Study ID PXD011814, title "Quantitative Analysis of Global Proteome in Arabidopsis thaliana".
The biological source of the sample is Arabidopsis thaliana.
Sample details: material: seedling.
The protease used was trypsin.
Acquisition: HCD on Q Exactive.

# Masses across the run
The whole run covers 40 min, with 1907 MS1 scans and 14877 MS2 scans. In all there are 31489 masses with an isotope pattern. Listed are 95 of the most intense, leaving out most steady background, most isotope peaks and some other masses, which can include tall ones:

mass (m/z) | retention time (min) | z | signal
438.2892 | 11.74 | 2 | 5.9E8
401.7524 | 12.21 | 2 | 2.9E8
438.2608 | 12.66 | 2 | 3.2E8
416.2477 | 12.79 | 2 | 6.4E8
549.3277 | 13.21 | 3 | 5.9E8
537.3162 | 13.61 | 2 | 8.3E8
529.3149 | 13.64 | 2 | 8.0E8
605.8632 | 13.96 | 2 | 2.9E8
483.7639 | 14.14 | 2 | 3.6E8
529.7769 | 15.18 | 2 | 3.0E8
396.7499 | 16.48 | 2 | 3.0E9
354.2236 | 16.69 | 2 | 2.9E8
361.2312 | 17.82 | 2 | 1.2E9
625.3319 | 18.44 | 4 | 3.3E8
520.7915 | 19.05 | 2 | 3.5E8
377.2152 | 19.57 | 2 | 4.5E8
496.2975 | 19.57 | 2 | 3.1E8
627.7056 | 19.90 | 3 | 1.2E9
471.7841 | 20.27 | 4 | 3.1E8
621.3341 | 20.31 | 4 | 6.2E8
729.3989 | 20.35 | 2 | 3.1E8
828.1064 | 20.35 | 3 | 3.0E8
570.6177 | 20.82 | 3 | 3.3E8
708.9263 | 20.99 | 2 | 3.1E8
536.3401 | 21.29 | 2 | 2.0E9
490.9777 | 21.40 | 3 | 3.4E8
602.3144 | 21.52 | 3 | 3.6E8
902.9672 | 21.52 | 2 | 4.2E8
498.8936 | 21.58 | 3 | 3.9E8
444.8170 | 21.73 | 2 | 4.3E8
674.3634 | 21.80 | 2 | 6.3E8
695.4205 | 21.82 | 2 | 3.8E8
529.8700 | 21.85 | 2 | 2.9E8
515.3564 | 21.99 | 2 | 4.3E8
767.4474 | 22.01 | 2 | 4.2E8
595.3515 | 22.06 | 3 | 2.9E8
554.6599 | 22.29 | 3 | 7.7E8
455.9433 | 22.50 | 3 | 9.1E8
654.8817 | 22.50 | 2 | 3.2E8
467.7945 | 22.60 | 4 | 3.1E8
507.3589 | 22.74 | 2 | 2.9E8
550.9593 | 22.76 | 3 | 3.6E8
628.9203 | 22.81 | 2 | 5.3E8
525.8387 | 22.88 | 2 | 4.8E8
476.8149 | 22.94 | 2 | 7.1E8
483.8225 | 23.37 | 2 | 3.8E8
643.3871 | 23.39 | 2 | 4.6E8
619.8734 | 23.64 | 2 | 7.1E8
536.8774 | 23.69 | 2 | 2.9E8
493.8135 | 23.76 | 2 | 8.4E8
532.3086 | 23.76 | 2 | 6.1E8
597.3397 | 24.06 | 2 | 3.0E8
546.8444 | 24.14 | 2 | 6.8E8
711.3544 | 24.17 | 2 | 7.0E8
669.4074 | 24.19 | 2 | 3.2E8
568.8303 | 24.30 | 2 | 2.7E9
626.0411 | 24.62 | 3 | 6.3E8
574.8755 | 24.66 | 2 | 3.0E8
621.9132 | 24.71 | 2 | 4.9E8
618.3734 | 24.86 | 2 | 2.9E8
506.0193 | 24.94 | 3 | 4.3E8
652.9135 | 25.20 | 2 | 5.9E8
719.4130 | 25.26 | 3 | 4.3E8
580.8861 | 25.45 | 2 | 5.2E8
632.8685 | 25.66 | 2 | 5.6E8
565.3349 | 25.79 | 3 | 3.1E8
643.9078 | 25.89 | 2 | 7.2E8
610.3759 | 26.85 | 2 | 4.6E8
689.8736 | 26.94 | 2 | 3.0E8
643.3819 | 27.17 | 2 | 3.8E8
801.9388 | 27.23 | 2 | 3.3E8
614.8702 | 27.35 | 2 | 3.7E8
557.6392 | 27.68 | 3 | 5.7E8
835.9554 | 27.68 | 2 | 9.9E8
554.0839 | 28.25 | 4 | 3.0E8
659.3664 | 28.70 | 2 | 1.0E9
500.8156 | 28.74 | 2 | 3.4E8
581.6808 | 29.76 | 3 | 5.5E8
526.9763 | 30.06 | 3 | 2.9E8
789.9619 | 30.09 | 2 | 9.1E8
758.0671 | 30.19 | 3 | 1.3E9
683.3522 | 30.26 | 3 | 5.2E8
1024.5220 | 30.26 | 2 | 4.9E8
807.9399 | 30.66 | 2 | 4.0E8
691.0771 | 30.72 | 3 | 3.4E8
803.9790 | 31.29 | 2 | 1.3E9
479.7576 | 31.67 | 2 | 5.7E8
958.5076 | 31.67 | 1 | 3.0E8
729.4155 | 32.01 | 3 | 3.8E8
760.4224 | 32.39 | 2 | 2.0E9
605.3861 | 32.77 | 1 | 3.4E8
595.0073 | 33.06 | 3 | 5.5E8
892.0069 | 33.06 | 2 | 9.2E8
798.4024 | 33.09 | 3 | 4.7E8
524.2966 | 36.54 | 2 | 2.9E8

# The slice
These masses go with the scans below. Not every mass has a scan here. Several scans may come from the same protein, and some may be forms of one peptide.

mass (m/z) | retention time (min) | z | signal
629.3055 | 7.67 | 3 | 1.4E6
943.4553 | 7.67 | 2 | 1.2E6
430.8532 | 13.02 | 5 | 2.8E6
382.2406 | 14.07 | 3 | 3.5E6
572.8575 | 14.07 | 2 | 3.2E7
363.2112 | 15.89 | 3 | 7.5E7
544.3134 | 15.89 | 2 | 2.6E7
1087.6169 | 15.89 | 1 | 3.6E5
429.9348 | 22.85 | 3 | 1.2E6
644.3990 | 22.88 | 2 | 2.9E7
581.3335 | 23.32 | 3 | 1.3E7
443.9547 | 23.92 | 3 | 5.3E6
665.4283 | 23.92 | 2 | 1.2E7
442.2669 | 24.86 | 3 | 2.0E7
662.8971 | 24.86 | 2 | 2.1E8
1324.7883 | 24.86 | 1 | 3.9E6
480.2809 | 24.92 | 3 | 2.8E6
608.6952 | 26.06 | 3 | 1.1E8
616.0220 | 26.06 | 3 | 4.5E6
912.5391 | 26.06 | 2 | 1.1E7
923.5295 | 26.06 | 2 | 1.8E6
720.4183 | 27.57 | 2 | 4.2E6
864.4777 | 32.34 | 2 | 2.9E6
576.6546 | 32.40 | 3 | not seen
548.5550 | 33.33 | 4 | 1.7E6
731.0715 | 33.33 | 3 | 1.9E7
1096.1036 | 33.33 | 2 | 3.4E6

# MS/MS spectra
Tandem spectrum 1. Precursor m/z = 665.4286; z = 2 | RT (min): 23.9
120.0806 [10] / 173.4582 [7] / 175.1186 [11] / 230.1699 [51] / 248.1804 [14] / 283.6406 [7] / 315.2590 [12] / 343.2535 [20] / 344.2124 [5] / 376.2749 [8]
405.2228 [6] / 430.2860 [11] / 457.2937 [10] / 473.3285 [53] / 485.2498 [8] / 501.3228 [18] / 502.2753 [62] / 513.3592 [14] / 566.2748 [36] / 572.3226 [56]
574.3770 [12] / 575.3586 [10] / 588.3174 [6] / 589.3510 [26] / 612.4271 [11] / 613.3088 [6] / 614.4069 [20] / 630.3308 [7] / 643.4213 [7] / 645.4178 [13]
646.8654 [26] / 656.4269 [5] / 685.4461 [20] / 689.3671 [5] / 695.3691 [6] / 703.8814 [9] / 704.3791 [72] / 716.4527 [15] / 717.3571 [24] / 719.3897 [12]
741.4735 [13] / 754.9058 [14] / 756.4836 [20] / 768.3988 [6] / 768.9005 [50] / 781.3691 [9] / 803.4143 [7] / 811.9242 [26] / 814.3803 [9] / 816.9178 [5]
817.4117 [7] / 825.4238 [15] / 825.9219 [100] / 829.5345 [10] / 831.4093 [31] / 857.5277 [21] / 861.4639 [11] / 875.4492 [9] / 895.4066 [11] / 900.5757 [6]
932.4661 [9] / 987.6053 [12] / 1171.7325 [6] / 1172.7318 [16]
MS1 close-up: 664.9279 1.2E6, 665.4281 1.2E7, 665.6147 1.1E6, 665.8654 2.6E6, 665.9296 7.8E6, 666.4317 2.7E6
Candidate: (tmt)-LSALAATPK(tmt)
How sure: confident
Not ruled out: none close
Protein: hypothetical protein (AT9943_LOCUS14298, A0A7G2EWY5)
Marked peaks:
y2+ 473.3285
whole tag 230.1699
b7+ 857.5277
b4+ 614.4069
b1+ 343.2535
b6+ 756.4836
b5+ 685.4461
b3+ 501.3228
y5+ 716.4527
y4+ 645.4178
y3+ 574.3770
y8+ 987.6053
a1+ 315.2590
b2+ 430.2860
y6+ 829.5345
y1+ 376.2749
y7+ 900.5757
prec-H2O++ 656.4269

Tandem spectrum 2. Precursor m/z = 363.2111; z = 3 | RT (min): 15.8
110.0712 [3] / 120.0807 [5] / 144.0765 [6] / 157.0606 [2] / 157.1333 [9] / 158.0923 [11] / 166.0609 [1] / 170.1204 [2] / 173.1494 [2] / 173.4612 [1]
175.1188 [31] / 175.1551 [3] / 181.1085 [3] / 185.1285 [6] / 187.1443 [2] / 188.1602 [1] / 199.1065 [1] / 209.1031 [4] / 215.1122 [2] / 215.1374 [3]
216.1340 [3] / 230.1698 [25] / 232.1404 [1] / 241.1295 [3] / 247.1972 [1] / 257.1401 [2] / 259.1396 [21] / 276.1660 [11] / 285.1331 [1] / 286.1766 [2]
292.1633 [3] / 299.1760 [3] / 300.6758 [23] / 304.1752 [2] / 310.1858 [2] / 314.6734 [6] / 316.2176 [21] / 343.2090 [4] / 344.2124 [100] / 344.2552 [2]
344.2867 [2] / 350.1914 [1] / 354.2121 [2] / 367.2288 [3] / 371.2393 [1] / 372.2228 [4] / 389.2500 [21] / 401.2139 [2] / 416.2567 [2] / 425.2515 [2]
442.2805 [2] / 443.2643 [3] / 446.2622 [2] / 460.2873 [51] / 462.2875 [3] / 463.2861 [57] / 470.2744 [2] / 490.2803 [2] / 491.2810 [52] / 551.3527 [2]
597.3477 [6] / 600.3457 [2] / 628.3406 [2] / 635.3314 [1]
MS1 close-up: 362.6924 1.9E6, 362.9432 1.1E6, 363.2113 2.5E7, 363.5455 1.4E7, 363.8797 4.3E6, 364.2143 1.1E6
Candidate: (tmt)-NFHALTR
How sure: confident
Not ruled out: none close
Protein: Malate dehydrogenase [NADP], chloroplastic (At5g58330, Q8H1E2)
Marked peaks:
b1+ 344.2124
a2+ 463.2861
b2+ 491.2810
y4+ 460.2873
y1+ 175.1188
whole tag 230.1698
a1+ 316.2176
y3+ 389.2500
y2-NH3+ 259.1396
y1-NH3+ 158.0923
y2+ 276.1660
AL-CO internal 157.1333
AL internal 185.1285
b3++ 314.6734
y5+ 597.3477
imm. F 120.0807
HA internal 209.1031
y3-NH3+ 372.2228
imm. H 110.0712
y5++ 299.1760
LT internal 215.1374
y4-NH3+ 443.2643
HA-CO internal 181.1085
LT-CO internal 187.1443
b3+ 628.3406
y4-H2O+ 442.2805
a3+ 600.3457
FH-CO internal 257.1401
ALT internal 286.1766
y3-H2O+ 371.2393
b4++ 350.1914
FH internal 285.1331

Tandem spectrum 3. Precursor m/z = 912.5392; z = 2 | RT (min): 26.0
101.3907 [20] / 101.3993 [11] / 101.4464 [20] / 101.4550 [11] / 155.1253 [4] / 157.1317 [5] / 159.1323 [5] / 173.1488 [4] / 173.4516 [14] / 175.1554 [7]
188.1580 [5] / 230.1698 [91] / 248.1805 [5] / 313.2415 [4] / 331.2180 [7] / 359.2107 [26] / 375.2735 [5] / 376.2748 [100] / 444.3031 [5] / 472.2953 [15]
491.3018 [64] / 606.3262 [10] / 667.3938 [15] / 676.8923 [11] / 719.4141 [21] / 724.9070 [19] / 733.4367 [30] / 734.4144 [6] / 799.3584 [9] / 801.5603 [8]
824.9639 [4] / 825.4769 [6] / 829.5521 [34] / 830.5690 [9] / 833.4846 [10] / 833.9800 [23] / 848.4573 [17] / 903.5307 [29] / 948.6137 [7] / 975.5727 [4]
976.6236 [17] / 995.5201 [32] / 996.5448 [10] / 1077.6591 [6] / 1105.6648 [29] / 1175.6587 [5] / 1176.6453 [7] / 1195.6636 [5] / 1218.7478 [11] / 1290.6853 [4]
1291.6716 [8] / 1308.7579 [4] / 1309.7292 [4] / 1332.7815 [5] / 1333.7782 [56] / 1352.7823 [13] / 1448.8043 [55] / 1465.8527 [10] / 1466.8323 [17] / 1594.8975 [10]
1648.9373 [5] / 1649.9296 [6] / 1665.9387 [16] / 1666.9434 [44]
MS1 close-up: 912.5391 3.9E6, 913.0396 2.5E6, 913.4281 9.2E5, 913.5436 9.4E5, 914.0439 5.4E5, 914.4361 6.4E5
Candidate: (tmt)-EIK(tmt)FELDDK(tmt)
How sure: confident
Not ruled out: none close
Protein: Chloroplast stem-loop binding protein of 41 kDa a, chloroplastic (CSP41A, Q9LYA9)
Marked peaks:
y1+ 376.2748
whole tag 230.1698
y2+ 491.3018
b7+ 1333.7782
b8+ 1448.8043
b3+ 829.5521
y6+ 995.5201
y8++ 733.4367
prec-H2O++ 903.5307
b5+ 1105.6648
b1+ 359.2107
y4+ 719.4141
b8++ 724.9070
y5+ 848.4573
b4+ 976.6236
b7++ 667.3938
b2+ 472.2953
y7+ 1352.7823
y7++ 676.8923
b6+ 1218.7478
y3+ 606.3262
y8+ 1465.8527
a3+ 801.5603
a1+ 331.2180
a2+ 444.3031

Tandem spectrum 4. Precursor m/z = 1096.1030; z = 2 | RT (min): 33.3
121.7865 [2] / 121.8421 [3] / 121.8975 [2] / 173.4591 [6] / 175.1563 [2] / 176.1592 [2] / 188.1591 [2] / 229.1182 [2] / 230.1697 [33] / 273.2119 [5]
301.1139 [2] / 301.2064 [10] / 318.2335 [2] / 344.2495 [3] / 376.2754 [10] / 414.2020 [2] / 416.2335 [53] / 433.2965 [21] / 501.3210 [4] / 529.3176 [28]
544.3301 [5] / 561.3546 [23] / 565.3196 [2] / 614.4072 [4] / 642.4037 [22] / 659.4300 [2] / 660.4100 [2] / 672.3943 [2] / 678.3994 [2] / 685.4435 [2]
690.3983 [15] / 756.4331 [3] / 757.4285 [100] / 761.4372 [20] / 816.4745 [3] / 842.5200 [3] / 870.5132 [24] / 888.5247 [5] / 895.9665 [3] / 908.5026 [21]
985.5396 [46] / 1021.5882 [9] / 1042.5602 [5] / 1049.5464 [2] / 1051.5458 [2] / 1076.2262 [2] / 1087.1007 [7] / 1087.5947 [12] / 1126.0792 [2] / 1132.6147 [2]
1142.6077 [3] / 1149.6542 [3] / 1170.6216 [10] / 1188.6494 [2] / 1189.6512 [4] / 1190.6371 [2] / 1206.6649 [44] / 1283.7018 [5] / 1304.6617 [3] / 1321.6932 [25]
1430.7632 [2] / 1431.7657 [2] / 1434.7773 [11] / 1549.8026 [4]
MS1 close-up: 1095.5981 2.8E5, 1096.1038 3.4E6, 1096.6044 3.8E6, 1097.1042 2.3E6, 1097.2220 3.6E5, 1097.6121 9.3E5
Candidate: (tmt)-ADLLDIN(deam)GQIFAEQGK(tmt)
How sure: confident
Not ruled out: none close
Protein: Malate dehydrogenase [NADP], chloroplastic (At5g58330, Q8H1E2)
Marked peaks:
b5+ 757.4285
b2+ 416.2335
b7+ 985.5396
y9+ 1206.6649
whole tag 230.1697
b3+ 529.3176
y10+ 1321.6932
b6+ 870.5132
y3+ 561.3546
b4+ 642.4037
y2+ 433.2965
y6+ 908.5026
y5+ 761.4372
y4+ 690.3983
prec-NH3++ 1087.5947
y11+ 1434.7773
b1+ 301.2064
y1+ 376.2754
b9+ 1170.6216
y7+ 1021.5882
prec-H2O++ 1087.1007
a1+ 273.2119
b10+ 1283.7018
y3-NH3+ 544.3301
b8+ 1042.5602
a3+ 501.3210
a4+ 614.4072
y12+ 1549.8026
a6+ 842.5200
y10-NH3+ 1304.6617
y8+ 1149.6542
b11+ iso1 1431.7657
b11+ 1430.7632
y8-NH3+ 1132.6147
N(deam)GQ internal 301.1139
DL internal 229.1182
y9-H2O+ 1188.6494

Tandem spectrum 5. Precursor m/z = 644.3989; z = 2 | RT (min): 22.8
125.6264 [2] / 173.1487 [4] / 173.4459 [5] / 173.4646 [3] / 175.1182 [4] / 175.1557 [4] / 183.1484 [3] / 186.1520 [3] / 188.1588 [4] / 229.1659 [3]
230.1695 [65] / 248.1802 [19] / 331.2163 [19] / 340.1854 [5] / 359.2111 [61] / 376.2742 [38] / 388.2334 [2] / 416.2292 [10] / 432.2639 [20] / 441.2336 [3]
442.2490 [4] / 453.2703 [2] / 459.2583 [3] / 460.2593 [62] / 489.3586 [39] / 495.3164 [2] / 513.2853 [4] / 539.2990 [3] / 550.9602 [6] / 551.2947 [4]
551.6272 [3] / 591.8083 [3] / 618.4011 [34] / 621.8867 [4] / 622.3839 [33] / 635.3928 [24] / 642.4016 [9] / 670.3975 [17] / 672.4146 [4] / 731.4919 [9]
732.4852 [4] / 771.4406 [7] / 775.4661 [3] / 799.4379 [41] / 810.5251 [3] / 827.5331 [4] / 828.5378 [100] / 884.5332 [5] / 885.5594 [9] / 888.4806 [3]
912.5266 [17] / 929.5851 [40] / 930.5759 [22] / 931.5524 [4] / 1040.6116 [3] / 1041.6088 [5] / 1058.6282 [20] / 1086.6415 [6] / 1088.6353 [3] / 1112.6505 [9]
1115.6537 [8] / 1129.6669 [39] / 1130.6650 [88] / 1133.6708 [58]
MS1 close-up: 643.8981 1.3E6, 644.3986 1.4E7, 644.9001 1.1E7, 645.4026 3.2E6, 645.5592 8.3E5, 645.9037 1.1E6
Candidate: (tmt)-ETPIELK(tmt)
How sure: confident
Not ruled out: none close
Protein: 3-hydroxyacyl-[acyl-carrier-protein] dehydratase (At2g22230, Q9SIE3)
Marked peaks:
y5+ 828.5378
whole tag 230.1695
b2+ 460.2593
b1+ 359.2111
b5+ 799.4379
y6+ 929.5851
y2+ 489.3586
y1+ 376.2742
y3+ 618.4011
prec-H2O++ 635.3928
a2+ 432.2639
a1+ 331.2163
b6+ 912.5266
b4+ 670.3975
y4+ 731.4919
a4+ 642.4016
a5+ 771.4406
PIE internal 340.1854
a6+ 884.5332
b2-H2O+ 442.2490
TPIE internal 441.2336
b3-H2O+ 539.2990
y5-H2O+ 810.5251
PIEL internal 453.2703

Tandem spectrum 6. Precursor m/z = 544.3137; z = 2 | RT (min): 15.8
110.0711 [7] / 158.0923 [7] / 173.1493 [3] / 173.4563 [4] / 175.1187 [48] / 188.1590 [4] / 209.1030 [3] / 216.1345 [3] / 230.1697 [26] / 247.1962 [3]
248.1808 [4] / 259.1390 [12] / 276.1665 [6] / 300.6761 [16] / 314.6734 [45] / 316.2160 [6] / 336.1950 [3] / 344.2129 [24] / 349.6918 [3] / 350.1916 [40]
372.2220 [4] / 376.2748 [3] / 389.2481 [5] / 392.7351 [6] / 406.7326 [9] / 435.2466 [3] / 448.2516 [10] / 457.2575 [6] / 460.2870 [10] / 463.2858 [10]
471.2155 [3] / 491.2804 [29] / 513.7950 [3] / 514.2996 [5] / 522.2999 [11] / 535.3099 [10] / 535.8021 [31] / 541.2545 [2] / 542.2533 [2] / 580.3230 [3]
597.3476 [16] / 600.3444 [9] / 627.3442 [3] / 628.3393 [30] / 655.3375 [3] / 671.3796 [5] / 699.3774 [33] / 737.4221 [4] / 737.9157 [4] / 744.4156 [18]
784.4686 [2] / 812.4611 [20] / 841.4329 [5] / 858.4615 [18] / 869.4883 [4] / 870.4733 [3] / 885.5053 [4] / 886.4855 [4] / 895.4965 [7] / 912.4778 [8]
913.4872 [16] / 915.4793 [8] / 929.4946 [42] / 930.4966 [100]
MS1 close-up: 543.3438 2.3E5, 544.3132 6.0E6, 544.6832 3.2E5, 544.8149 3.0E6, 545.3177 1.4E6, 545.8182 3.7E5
The same neutral mass as scan 2, at another charge and at about the same time. The peaks in common include that scan's b2+, b3+, b4++, y1+, y2+, y3+, y4+ and y5+.
Candidate: (tmt)-NFHALTR
How sure: confident
Not ruled out: none close
Protein: Malate dehydrogenase [NADP], chloroplastic (At5g58330, Q8H1E2)
Marked peaks:
y1+ 175.1187
b4++ 350.1916
b4+ 699.3774
prec-NH3++ 535.8021
b3+ 628.3393
b2+ 491.2804
whole tag 230.1697
b1+ 344.2129
b5+ 812.4611
y6+ 744.4156
y5+ 597.3476
y2-NH3+ 259.1390
y4+ 460.2870
prec-H2O++ 535.3099
a2+ 463.2858
b6-H2O++ 448.2516
a3+ 600.3444
b5++ 406.7326
y1-NH3+ 158.0923
b6-H2O+ 895.4965
imm. H 110.0711
y2+ 276.1665
a1+ 316.2160
b6++ 457.2575
y3+ 389.2481
a4+ 671.3796
y3-NH3+ 372.2220
y5-NH3+ 580.3230
HA internal 209.1030
a5+ 784.4686

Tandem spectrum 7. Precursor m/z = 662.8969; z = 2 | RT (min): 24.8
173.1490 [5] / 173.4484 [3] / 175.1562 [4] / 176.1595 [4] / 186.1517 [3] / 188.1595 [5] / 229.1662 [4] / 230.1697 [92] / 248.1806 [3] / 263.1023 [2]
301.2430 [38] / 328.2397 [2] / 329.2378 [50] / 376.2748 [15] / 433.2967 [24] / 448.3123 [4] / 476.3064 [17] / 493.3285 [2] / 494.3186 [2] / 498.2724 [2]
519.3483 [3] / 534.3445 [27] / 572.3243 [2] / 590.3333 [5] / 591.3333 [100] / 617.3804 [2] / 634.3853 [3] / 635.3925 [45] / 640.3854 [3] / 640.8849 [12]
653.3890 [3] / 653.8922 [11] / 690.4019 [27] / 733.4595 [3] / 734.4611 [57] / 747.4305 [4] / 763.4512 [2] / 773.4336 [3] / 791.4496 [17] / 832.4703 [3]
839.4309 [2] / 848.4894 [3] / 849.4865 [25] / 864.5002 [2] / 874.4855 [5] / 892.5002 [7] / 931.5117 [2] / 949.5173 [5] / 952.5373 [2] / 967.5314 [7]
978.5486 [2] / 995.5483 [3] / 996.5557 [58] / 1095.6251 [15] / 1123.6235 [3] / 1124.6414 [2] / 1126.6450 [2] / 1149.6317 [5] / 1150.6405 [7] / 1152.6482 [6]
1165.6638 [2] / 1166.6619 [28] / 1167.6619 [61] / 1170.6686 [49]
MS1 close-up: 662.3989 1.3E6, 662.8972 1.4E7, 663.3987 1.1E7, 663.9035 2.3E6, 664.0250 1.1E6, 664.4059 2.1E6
Candidate: (tmt)-VFDVTTGK(tmt)
How sure: confident
Not ruled out: none close
Protein: Probable steroid-binding protein 3 (MP3, Q9SK39)
Marked peaks:
b3+ 591.3333
whole tag 230.1697
y7+ 996.5557
y5+ 734.4611
b1+ 329.2378
y4+ 635.3925
a1+ 301.2430
b4+ 690.4019
y3+ 534.3445
y6+ 849.4865
y2+ 433.2967
b5+ 791.4496
b2+ 476.3064
y1+ 376.2748
prec-H2O++ 653.8922
b6+ 892.5002
b7+ 949.5173
b6-H2O+ 874.4855
a2+ 448.3123
b5-H2O+ 773.4336
b7-H2O+ 931.5117
a5+ 763.4512
FD internal 263.1023
a6+ 864.5002
y7-H2O+ 978.5486
y4-H2O+ 617.3804

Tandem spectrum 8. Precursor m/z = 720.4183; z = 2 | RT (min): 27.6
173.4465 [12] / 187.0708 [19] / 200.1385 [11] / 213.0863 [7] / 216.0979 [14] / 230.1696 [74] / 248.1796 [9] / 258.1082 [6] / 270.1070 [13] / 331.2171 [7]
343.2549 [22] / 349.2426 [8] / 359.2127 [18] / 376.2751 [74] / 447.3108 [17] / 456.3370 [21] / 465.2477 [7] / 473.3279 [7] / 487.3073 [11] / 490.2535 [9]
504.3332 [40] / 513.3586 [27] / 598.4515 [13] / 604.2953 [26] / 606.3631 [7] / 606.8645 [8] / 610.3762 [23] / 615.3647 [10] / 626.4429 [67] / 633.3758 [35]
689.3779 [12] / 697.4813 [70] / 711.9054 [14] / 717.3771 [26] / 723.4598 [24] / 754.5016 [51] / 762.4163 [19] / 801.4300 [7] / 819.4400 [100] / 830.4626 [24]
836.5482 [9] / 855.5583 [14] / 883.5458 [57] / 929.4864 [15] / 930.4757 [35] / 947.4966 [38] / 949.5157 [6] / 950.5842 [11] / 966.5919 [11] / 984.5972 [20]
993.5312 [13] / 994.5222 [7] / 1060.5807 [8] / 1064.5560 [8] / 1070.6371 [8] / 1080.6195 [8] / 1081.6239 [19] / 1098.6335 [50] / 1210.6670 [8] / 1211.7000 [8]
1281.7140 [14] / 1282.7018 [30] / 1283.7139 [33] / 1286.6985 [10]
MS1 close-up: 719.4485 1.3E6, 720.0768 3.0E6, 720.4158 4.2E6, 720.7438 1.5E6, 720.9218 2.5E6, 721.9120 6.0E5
Candidate: (tmt)-EMNILYAK(tmt)
How sure: confident
Not ruled out: none close
Protein: Probable glutathione peroxidase 3, mitochondrial (GPX3, O22850)
Marked peaks:
y1+ 376.2751
whole tag 230.1696
b3+ 604.2953
b4+ 717.3771
y4+ 723.4598
b5+ 830.4626
y3+ 610.3762
y7+ 1081.6239
b1+ 359.2127
y2+ 447.3108
prec-NH3++ 711.9054
b6+ 993.5312
y6+ 950.5842
b2+ 490.2535
y5+ 836.5482
b7+ 1064.5560
a1+ 331.2171
Probably mixed in: (tmt)-LIGLAGETNIQGEEQK(tmt), 3+, precursor 720.08. Ions: b2+ 456.3370, y2+ 504.3332, b3+ 513.3586, b4+ 626.4429, y3+ 633.3758, b5+ 697.4813, b6+ 754.5016, y4+ 762.4163, y5+ 819.4400, b7+ 883.5458, y6+ 947.4966, b8+ 984.5972, y7+ 1060.5807, b9+ 1098.6335

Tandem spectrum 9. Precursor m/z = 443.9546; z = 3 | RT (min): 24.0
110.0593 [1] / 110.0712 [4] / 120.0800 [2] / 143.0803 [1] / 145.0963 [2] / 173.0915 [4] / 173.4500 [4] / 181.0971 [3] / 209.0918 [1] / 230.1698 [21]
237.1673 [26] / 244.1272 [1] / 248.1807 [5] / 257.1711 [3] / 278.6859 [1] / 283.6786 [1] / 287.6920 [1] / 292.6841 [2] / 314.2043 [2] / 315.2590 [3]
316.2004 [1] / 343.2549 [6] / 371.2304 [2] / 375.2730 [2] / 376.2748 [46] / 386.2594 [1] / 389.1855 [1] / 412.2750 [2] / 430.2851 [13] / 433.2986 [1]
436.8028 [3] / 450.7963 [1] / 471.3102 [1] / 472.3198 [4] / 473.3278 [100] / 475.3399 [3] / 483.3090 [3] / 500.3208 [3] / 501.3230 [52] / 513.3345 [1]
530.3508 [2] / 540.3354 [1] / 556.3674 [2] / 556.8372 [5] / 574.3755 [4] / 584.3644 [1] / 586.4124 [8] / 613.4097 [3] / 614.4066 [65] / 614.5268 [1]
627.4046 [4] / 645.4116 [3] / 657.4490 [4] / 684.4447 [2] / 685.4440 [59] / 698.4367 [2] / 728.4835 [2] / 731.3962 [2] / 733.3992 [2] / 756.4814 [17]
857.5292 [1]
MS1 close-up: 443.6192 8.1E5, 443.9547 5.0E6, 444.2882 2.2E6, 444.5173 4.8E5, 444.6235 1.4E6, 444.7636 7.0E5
Same neutral mass as scan 1, in a different charge state and at about the same time. The peaks in common include scan 1's b4+, b5+, b6+, b7+, y1+, y2+, y3+ and y4+.
Candidate: (tmt)-LSALAATPK(tmt)
How sure: confident
Not ruled out: none close
Protein: hypothetical protein (AT9943_LOCUS14298, A0A7G2EWY5)
Marked peaks:
y2+ 473.3278
b4+ 614.4066
b5+ 685.4440
b3+ 501.3230
y1+ 376.2748
y2++ 237.1673
whole tag 230.1698
b6+ 756.4814
b2+ 430.2851
a4+ 586.4124
b1+ 343.2549
y4-H2O+ 627.4046
y3+ 574.3755
a5+ 657.4490
AT internal 173.0915
b3-H2O+ 483.3090
a1+ 315.2590
y4+ 645.4116
y5-H2O+ 698.4367
a6+ 728.4835
b2-H2O+ 412.2750
y4-H2O++ 314.2043
y3-H2O+ 556.3674
AT-CO internal 145.0963
y3-H2O++ 278.6859
b7+ 857.5292
AA internal 143.0803
AAT internal 244.1272
y3++ 287.6920

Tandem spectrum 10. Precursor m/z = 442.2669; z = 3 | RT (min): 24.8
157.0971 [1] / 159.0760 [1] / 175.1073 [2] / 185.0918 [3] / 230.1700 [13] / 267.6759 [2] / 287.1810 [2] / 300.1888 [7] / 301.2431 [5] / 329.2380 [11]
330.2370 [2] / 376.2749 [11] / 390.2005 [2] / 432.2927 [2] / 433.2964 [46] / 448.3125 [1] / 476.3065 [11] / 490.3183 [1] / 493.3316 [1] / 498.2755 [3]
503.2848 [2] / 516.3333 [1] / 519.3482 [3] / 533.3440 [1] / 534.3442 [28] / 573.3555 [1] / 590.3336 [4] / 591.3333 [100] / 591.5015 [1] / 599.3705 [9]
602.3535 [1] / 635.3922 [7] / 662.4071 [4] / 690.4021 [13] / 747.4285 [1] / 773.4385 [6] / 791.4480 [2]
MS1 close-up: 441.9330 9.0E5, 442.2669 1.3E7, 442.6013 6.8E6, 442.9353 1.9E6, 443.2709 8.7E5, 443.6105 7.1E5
Same neutral mass as scan 7, at another charge and at about the same time. Shared peaks include that scan's b2+, b3+, b4+, b5+, y1+, y2+, y3+ and y4+.
Candidate: (tmt)-VFDVTTGK(tmt)
How sure: confident
Not ruled out: none close
Protein: Probable steroid-binding protein 3 (MP3, Q9SK39)
Marked peaks:
b3+ 591.3333
y2+ 433.2964
y3+ 534.3442
b4+ 690.4021
whole tag 230.1700
b2+ 476.3065
b1+ 329.2380
y1+ 376.2749
y4+ 635.3922
b5-H2O+ 773.4385
a1+ 301.2431
a4+ 662.4071
b5+ 791.4480
y3++ 267.6759
y3-H2O+ 516.3333
a2+ 448.3125
TG internal 159.0760

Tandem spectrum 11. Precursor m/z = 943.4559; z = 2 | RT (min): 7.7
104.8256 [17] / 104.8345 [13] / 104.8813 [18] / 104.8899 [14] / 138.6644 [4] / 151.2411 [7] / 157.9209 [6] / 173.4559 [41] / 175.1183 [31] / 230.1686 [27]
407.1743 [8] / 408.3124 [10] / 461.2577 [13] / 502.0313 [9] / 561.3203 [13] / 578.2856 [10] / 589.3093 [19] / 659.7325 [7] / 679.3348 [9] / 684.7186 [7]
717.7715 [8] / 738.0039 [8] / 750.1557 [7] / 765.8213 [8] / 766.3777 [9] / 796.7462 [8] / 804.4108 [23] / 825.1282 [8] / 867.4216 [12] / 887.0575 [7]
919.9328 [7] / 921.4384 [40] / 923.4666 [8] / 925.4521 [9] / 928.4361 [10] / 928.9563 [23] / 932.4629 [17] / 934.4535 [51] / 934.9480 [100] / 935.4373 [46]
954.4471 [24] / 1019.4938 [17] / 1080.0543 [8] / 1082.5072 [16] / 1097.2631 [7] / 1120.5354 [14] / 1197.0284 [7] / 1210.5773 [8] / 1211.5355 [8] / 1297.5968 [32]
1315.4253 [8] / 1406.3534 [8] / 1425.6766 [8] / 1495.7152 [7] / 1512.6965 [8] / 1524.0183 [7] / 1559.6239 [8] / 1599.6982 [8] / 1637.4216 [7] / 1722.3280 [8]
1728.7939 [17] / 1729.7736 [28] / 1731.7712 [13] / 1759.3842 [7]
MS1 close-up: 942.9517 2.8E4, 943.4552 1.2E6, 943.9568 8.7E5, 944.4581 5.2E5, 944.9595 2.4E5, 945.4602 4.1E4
Candidate: (tmt)-GSSQSQQSTSTGSSTAR
How sure: confident
Not ruled out: none close
Protein: Protein transport protein Sec61 subunit beta (AXX17_At5g59900, A0A178UKY9)
Marked peaks:
prec-NH3++ 934.9480
prec-H2O++ 934.4535
y13+ 1297.5968
y1+ 175.1183
whole tag 230.1686
y10+ 954.4471
b6+ 804.4108
b4+ 589.3093
b7+ 932.4629
b8+ 1019.4938
y11+ 1082.5072
b9+ 1120.5354
a4+ 561.3203
b3+ 461.2577
y9+ 867.4216
y6+ 578.2856
y7+ 679.3348
y8+ 766.3777
y16+ 1599.6982
y15+ 1512.6965
y12+ 1210.5773
y14+ 1425.6766

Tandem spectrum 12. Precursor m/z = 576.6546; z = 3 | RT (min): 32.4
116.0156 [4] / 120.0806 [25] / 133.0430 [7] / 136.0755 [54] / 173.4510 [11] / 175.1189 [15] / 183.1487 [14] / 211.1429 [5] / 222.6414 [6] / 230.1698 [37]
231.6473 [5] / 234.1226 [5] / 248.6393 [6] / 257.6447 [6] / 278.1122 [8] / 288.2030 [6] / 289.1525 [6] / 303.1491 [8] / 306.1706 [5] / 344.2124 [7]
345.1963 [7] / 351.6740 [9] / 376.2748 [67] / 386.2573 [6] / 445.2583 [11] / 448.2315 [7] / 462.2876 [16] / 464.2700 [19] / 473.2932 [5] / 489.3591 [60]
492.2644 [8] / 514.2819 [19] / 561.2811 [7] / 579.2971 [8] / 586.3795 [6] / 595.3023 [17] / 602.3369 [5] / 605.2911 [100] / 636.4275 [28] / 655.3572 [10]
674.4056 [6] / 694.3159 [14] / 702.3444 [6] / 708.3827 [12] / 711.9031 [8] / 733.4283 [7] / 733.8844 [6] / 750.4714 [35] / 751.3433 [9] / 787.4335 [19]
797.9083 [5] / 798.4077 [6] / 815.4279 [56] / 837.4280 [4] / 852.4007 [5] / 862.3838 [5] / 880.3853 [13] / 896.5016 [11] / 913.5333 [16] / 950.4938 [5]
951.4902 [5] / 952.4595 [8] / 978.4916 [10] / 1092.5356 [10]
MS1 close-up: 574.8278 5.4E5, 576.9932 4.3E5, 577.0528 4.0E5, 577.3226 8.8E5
Candidate: (tmt)-NTC(cam)PLYNFLK(tmt)
How sure: confident
Not ruled out: none close
Protein: Probable glutathione peroxidase 3, mitochondrial (GPX3, O22850)
Marked peaks:
b3+ 605.2911
y1+ 376.2748
y2+ 489.3591
b5+ 815.4279
imm. Y 136.0755
whole tag 230.1698
y4+ 750.4714
y3+ 636.4275
imm. F 120.0806
a5+ 787.4335
y5+ 913.5333
PL-CO internal 183.1487
b2+ 445.2583
y5-NH3+ 896.5016
b7+ 1092.5356
b6+ 978.4916
YN internal 278.1122
b1+ 344.2124
imm. C(cam) 133.0430
b4+ 702.3444
b5-NH3+ 798.4077
a6+ iso1 951.4902
PL internal 211.1429
a6+ 950.4938

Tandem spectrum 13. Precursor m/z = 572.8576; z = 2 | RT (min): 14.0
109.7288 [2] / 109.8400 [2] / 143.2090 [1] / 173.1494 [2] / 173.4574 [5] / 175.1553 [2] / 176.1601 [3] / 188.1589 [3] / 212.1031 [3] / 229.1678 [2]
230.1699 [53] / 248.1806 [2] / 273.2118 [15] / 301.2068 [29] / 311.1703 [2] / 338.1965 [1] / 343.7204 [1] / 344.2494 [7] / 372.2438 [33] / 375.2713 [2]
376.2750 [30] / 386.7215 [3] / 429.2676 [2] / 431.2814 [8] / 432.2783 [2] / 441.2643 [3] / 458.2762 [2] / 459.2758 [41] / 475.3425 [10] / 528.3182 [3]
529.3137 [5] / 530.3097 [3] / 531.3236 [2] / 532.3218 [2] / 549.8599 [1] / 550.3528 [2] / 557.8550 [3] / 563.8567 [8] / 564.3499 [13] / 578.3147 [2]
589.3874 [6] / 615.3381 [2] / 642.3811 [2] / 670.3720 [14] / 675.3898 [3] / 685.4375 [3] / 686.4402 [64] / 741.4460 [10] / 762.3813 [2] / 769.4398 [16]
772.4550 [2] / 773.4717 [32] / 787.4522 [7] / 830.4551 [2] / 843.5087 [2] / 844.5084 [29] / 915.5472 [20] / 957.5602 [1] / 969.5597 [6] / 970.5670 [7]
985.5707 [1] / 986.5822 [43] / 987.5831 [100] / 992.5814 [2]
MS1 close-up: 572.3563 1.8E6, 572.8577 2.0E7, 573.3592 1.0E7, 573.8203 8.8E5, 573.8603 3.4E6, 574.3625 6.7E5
Candidate: (tmt)-AASPNVK(tmt)
How sure: confident
Not ruled out: none close
Protein: Malate dehydrogenase [NADP], chloroplastic (At5g58330, Q8H1E2)
Marked peaks:
y4+ 686.4402
whole tag 230.1699
b3+ 459.2758
b2+ 372.2438
y5+ 773.4717
y1+ 376.2750
y6+ 844.5084
b1+ 301.2068
b6+ 769.4398
a1+ 273.2118
b5+ 670.3720
prec-NH3++ 564.3499
a6+ 741.4460
y2+ 475.3425
a3+ 431.2814
prec-H2O++ 563.8567
a2+ 344.2494
y3+ 589.3874
PN internal 212.1031
b3-H2O+ 441.2643
PNV internal 311.1703
a5+ 642.3811
y4++ 343.7204

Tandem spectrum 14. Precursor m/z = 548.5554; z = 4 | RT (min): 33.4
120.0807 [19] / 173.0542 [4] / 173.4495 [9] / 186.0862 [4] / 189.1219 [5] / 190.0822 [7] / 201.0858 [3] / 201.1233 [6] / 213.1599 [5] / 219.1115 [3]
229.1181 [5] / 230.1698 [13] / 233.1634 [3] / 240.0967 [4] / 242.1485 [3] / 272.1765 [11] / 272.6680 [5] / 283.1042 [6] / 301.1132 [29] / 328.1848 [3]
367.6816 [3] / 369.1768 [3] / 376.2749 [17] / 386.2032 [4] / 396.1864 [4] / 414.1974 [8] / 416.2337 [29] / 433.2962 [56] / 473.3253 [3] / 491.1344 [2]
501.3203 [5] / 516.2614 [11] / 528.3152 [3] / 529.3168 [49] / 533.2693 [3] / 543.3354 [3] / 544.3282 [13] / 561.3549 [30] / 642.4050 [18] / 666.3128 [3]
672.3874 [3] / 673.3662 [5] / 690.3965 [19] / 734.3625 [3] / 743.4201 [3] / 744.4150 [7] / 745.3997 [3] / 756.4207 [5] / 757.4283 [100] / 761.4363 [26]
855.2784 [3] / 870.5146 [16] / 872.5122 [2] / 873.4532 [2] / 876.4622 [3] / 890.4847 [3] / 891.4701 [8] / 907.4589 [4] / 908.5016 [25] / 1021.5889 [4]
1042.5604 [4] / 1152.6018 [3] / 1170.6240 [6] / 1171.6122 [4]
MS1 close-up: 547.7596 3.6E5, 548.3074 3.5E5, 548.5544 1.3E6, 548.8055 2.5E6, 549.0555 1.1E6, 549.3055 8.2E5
The same neutral mass as scan 4, in a different charge state and at about the same time. The peaks in common include scan 4's b9+, y1+, y2+, y3+, y4+, y5+, y6+ and y7+.
Candidate: (tmt)-ADLLDIN(deam)GQIFAEQGK(tmt)
How sure: probable
Not ruled out: none close
Protein: Malate dehydrogenase [NADP], chloroplastic (At5g58330, Q8H1E2)
Marked peaks:
b5+ 757.4283
y2+ 433.2962
b3+ 529.3168
y3+ 561.3549
N(deam)GQ internal 301.1132
b2+ 416.2337
y5+ 761.4363
y6+ 908.5016
imm. F 120.0807
y4+ 690.3965
b4+ 642.4050
y1+ 376.2749
b6+ 870.5146
whole tag 230.1698
y3-NH3+ 544.3282
IN(deam)GQ internal 414.1974
y6-NH3+ 891.4701
y5-NH3+ 744.4150
DL-CO internal 201.1233
b9+ 1170.6240
y3-NH3++ 272.6680
y4-NH3+ 673.3662
DL internal 229.1181
a3+ 501.3203
b8+ 1042.5604
GQ internal 186.0862
N(deam)G internal 173.0542
y7+ 1021.5889
y4-H2O+ 672.3874
AE internal 201.0858
FA internal 219.1115
y6-H2O+ 890.4847
y5-H2O+ 743.4201
QI internal 242.1485
b9-H2O+ 1152.6018

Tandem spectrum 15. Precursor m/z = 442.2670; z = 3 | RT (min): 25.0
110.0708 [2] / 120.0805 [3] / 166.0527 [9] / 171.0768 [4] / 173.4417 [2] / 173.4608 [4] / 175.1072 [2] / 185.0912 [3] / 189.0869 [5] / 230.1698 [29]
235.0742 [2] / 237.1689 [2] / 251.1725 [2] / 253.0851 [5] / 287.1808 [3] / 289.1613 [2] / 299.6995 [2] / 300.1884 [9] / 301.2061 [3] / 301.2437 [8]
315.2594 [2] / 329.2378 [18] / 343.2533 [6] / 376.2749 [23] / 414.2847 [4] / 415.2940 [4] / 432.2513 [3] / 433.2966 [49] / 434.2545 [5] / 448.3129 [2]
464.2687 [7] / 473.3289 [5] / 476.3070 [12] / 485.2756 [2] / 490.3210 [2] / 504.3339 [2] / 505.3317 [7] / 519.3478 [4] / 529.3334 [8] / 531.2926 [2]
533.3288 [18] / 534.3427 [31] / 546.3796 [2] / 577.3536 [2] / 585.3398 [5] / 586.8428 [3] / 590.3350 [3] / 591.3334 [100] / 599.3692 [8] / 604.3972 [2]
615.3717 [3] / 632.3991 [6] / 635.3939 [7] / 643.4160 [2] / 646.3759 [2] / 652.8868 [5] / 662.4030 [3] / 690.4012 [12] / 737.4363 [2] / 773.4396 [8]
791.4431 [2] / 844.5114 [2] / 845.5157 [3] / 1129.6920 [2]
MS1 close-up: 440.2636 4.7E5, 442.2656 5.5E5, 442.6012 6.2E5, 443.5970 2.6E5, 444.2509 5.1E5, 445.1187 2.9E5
Same neutral mass as scan 7, in a different charge state and at about the same time. The peaks in common include scan 7's b2+, b3+, b4+, b5+, y1+, y2+, y3+ and y4+.
Candidate: (tmt)-VFDVTTGK(tmt)
How sure: confident
Not ruled out: none close
Protein: Probable steroid-binding protein 3 (MP3, Q9SK39)
Marked peaks:
b3+ 591.3334
y2+ 433.2966
y3+ 534.3427
whole tag 230.1698
y1+ 376.2749
b1+ 329.2378
b4+ 690.4012
b2+ 476.3070
a1+ 301.2437
b5-H2O+ 773.4396
y4+ 635.3939
imm. F 120.0805
a4+ 662.4030
a2+ 448.3129
b5+ 791.4431

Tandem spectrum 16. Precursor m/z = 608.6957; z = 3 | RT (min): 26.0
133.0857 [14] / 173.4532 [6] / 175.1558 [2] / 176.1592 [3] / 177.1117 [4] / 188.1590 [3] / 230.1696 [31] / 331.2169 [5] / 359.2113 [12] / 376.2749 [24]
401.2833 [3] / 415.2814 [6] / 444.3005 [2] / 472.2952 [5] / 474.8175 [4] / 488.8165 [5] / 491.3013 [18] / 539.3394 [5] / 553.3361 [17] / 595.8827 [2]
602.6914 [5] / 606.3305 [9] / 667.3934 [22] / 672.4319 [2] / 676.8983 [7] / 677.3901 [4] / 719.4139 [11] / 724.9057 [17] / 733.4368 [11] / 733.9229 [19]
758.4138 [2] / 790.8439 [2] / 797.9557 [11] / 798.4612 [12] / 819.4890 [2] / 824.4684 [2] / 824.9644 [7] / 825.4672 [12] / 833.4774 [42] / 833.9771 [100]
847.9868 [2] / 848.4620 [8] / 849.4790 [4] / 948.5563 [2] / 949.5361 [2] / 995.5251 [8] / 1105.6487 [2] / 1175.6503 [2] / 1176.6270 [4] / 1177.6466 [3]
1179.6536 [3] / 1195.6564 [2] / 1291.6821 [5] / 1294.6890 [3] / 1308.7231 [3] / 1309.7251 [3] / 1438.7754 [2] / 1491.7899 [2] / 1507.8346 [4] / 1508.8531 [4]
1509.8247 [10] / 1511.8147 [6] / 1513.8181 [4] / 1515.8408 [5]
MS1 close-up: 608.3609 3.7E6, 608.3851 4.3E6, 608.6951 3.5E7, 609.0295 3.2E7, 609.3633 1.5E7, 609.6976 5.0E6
Same neutral mass as scan 3, at another charge and at about the same time. The peaks in common include that scan's y1+, y2+, y3+, y4+, y5+, y6+, y7++ and y8++.
Candidate: (tmt)-EIK(tmt)FELDDK(tmt)
How sure: confident
Not ruled out: none close
Protein: Chloroplast stem-loop binding protein of 41 kDa a, chloroplastic (CSP41A, Q9LYA9)
Marked peaks:
whole tag 230.1696
y1+ 376.2749
b7++ 667.3934
y2+ 491.3013
b8++ 724.9057
b5++ 553.3361
b1+ 359.2113
y4+ 719.4139
y8++ 733.4368
y3+ 606.3305
y6+ 995.5251
y5+ 848.4620
y7++ 676.8983
b3++ 415.2814
prec-H2O+++ 602.6914
b2+ 472.2952
b4++ 488.8165
a1+ 331.2169
a2+ 444.3005

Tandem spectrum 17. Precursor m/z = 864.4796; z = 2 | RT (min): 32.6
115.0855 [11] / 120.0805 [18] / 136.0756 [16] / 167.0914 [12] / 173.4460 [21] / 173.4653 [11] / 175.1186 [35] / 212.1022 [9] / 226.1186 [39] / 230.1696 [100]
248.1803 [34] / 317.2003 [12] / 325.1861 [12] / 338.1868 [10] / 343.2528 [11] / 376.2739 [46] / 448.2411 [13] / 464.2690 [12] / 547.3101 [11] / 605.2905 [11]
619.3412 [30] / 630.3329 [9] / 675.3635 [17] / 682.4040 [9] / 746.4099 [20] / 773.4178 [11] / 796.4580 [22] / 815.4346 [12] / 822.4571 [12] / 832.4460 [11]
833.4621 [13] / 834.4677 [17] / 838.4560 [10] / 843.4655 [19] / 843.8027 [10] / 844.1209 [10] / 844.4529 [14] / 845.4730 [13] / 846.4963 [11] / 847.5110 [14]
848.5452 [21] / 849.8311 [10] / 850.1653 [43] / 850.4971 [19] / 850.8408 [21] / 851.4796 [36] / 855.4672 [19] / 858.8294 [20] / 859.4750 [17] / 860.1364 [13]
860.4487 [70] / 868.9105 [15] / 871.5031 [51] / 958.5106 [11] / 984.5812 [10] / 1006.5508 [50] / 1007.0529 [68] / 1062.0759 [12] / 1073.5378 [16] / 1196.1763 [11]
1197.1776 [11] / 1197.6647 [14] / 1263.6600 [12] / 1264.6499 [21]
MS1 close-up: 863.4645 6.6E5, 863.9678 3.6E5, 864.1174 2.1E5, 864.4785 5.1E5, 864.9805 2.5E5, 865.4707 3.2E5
Same neutral mass as scan 12, in a different charge state and at about the same time. The peaks in common include scan 12's b3+, b5+ and y1+.
Candidate: (tmt)-NTC(cam)PLYNFLK(tmt)
How sure: probable
Not ruled out: none close
Protein: Probable glutathione peroxidase 3, mitochondrial (GPX3, O22850)
Marked peaks:
whole tag 230.1696
y1+ 376.2739
prec-H2O++ 855.4672
imm. F 120.0805
imm. Y 136.0756
b5+ 815.4346
b3+ 605.2905

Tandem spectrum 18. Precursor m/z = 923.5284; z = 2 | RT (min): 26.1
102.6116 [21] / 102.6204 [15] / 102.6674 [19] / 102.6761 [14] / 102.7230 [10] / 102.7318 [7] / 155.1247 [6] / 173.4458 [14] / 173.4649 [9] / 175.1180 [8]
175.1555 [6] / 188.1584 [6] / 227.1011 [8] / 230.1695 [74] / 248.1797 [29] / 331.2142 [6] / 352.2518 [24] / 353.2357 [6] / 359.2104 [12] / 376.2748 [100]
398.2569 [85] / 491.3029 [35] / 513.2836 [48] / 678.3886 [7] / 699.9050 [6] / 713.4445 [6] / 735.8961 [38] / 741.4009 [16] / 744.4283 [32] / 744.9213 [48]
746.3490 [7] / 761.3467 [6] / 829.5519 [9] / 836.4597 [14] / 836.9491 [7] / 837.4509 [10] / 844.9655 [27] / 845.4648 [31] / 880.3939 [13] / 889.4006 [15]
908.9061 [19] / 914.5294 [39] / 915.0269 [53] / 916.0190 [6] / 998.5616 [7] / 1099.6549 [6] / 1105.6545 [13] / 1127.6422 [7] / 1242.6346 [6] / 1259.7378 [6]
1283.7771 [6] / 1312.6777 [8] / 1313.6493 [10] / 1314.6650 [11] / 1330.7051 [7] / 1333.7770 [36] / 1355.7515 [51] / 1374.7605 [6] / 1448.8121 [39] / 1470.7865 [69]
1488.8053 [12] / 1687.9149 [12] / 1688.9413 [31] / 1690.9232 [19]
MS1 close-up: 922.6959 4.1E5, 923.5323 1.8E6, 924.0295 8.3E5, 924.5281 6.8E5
Compared with scan 16, this peptide measures about 21.98 Da heavier. Shared peaks include that scan's b1+, y1+ and y2+. Moved by the same mass, divided by the ion's charge: scan 16's b7++ to 678.3886, b8++ to 735.8961, y4+ to 741.4009, y8++ to 744.4283.
Candidate: (tmt)-EIK(tmt)FELDDK(tmt) + a sodium ion in place of a proton (+21.982 Da) (site open)
How sure: probable
Not ruled out: none close
Protein: Chloroplast stem-loop binding protein of 41 kDa a, chloroplastic (CSP41A, Q9LYA9)
Marked peaks:
y1+ 376.2748
whole tag 230.1695
b8+ 1470.7865
prec-NH3++ 915.0269
b7+ 1355.7515
prec-H2O++ 914.5294
b8++ 735.8961
y2+ 491.3029
y8++ 744.4283
y4+ 741.4009
b5+ 1105.6545
b1+ 359.2104
b3+ 829.5519
b7++ 678.3886
y7+ 1374.7605
a1+ 331.2142

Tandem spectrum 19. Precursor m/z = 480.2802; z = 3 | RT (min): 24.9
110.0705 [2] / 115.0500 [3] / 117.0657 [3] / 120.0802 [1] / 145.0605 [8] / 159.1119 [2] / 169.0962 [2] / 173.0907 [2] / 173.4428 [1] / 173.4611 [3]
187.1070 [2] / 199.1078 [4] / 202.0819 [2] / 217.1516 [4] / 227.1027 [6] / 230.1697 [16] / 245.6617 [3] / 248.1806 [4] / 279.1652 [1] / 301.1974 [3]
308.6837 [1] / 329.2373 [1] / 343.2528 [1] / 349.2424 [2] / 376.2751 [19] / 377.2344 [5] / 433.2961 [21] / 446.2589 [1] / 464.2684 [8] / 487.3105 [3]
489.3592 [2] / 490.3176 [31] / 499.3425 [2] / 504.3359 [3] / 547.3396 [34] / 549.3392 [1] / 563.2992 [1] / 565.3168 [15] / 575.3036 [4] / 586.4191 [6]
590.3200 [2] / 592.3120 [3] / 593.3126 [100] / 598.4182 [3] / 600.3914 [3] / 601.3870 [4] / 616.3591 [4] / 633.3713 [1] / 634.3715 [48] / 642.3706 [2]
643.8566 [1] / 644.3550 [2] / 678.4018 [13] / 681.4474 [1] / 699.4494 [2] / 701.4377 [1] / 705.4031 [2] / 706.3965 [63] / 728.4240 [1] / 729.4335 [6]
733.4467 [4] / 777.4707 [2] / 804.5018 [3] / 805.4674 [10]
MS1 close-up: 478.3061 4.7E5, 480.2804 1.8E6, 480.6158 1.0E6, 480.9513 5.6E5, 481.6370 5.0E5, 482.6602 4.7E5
Candidate: (tmt)-FSEIVSGGGK(tmt)
How sure: confident
Not ruled out: none close
Protein: Chloroplast stem-loop binding protein of 41 kDa a, chloroplastic (CSP41A, Q9LYA9)
Marked peaks:
b3+ 593.3126
b4+ 706.3965
y5+ 634.3715
y4+ 547.3396
y3+ 490.3176
y2+ 433.2961
y1+ 376.2751
whole tag 230.1697
a3+ 565.3168
a4+ 678.4018
b5+ 805.4674
SG internal 145.0605
b2+ 464.2684
b1+ 377.2344
b3-H2O+ 575.3036
y2++ 217.1516
y5-H2O+ 616.3591
y3++ 245.6617
GG internal 115.0500
SG-CO internal 117.0657
VS internal 187.1070
a1+ 349.2424
VS-CO internal 159.1119
a5+ 777.4707
SGG internal 202.0819
VS-H2O internal 169.0962
b2-H2O+ 446.2589
imm. F 120.0802
y5-H2O++ 308.6837

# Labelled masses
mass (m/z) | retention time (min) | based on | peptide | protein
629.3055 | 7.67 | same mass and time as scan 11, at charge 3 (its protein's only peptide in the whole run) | (tmt)-GSSQSQQSTSTGSSTAR | Protein transport protein Sec61 subunit beta (A0A178UKY9) (rests on one peptide)
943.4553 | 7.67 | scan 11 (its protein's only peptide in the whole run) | (tmt)-GSSQSQQSTSTGSSTAR | Protein transport protein Sec61 subunit beta (A0A178UKY9) (rests on one peptide)
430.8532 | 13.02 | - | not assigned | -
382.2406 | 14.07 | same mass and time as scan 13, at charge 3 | (tmt)-AASPNVK(tmt) | At5g58330
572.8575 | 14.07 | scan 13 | (tmt)-AASPNVK(tmt) | At5g58330
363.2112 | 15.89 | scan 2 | (tmt)-NFHALTR | At5g58330
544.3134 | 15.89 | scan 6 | (tmt)-NFHALTR | At5g58330
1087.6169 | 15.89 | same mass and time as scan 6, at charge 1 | (tmt)-NFHALTR | At5g58330
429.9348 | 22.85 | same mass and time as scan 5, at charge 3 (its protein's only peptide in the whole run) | (tmt)-ETPIELK(tmt) | 3-hydroxyacyl-[acyl-carrier-protein] dehydratase (Q9SIE3) (rests on one peptide)
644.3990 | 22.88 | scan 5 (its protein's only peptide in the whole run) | (tmt)-ETPIELK(tmt) | 3-hydroxyacyl-[acyl-carrier-protein] dehydratase (Q9SIE3) (rests on one peptide)
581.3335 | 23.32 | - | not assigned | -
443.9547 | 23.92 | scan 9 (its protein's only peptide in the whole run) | (tmt)-LSALAATPK(tmt) | hypothetical protein (A0A7G2EWY5) (rests on one peptide)
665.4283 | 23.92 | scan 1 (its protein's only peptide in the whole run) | (tmt)-LSALAATPK(tmt) | hypothetical protein (A0A7G2EWY5) (rests on one peptide)
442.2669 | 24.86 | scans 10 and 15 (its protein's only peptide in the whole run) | (tmt)-VFDVTTGK(tmt) | MP3 (rests on one peptide)
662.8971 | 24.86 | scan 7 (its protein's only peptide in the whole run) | (tmt)-VFDVTTGK(tmt) | MP3 (rests on one peptide)
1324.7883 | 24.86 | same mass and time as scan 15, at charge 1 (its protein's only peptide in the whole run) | (tmt)-VFDVTTGK(tmt) | MP3 (rests on one peptide)
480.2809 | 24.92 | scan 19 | (tmt)-FSEIVSGGGK(tmt) | CSP41A
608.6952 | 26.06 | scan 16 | (tmt)-EIK(tmt)FELDDK(tmt) | CSP41A
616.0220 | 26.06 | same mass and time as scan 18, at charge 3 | (tmt)-EIK(tmt)FELDDK(tmt), carrying a sodium ion in place of a proton (+21.982 Da) at an undetermined site | CSP41A
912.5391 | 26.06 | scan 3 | (tmt)-EIK(tmt)FELDDK(tmt) | CSP41A
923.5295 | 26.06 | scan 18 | (tmt)-EIK(tmt)FELDDK(tmt), carrying a sodium ion in place of a proton (+21.982 Da) at an undetermined site | CSP41A
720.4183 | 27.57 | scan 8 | (tmt)-EMNILYAK(tmt) | GPX3
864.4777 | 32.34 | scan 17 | (tmt)-NTC(cam)PLYNFLK(tmt) | GPX3
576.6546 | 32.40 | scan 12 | (tmt)-NTC(cam)PLYNFLK(tmt) | GPX3
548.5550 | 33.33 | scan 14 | (tmt)-ADLLDIN(deam)GQIFAEQGK(tmt) | At5g58330
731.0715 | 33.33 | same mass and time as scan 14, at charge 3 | (tmt)-ADLLDIN(deam)GQIFAEQGK(tmt) | At5g58330
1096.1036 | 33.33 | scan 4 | (tmt)-ADLLDIN(deam)GQIFAEQGK(tmt) | At5g58330

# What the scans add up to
- Scans 2, 4, 6, 13 and 14: 3 peptides of Malate dehydrogenase [NADP], chloroplastic (At5g58330, Q8H1E2). These scans cover residues 194-209, 214-220 and 246-252 of its 443 residues.
- Scans 3, 16, 18 and 19: 2 peptides of Chloroplast stem-loop binding protein of 41 kDa a, chloroplastic (CSP41A, Q9LYA9). These scans cover residues 131-140 and 387-395 of its 406 residues.
- Scans 8, 12 and 17: 2 peptides of Probable glutathione peroxidase 3, mitochondrial (GPX3, O22850). These scans cover residues 89-96 and 147-156 of its 206 residues.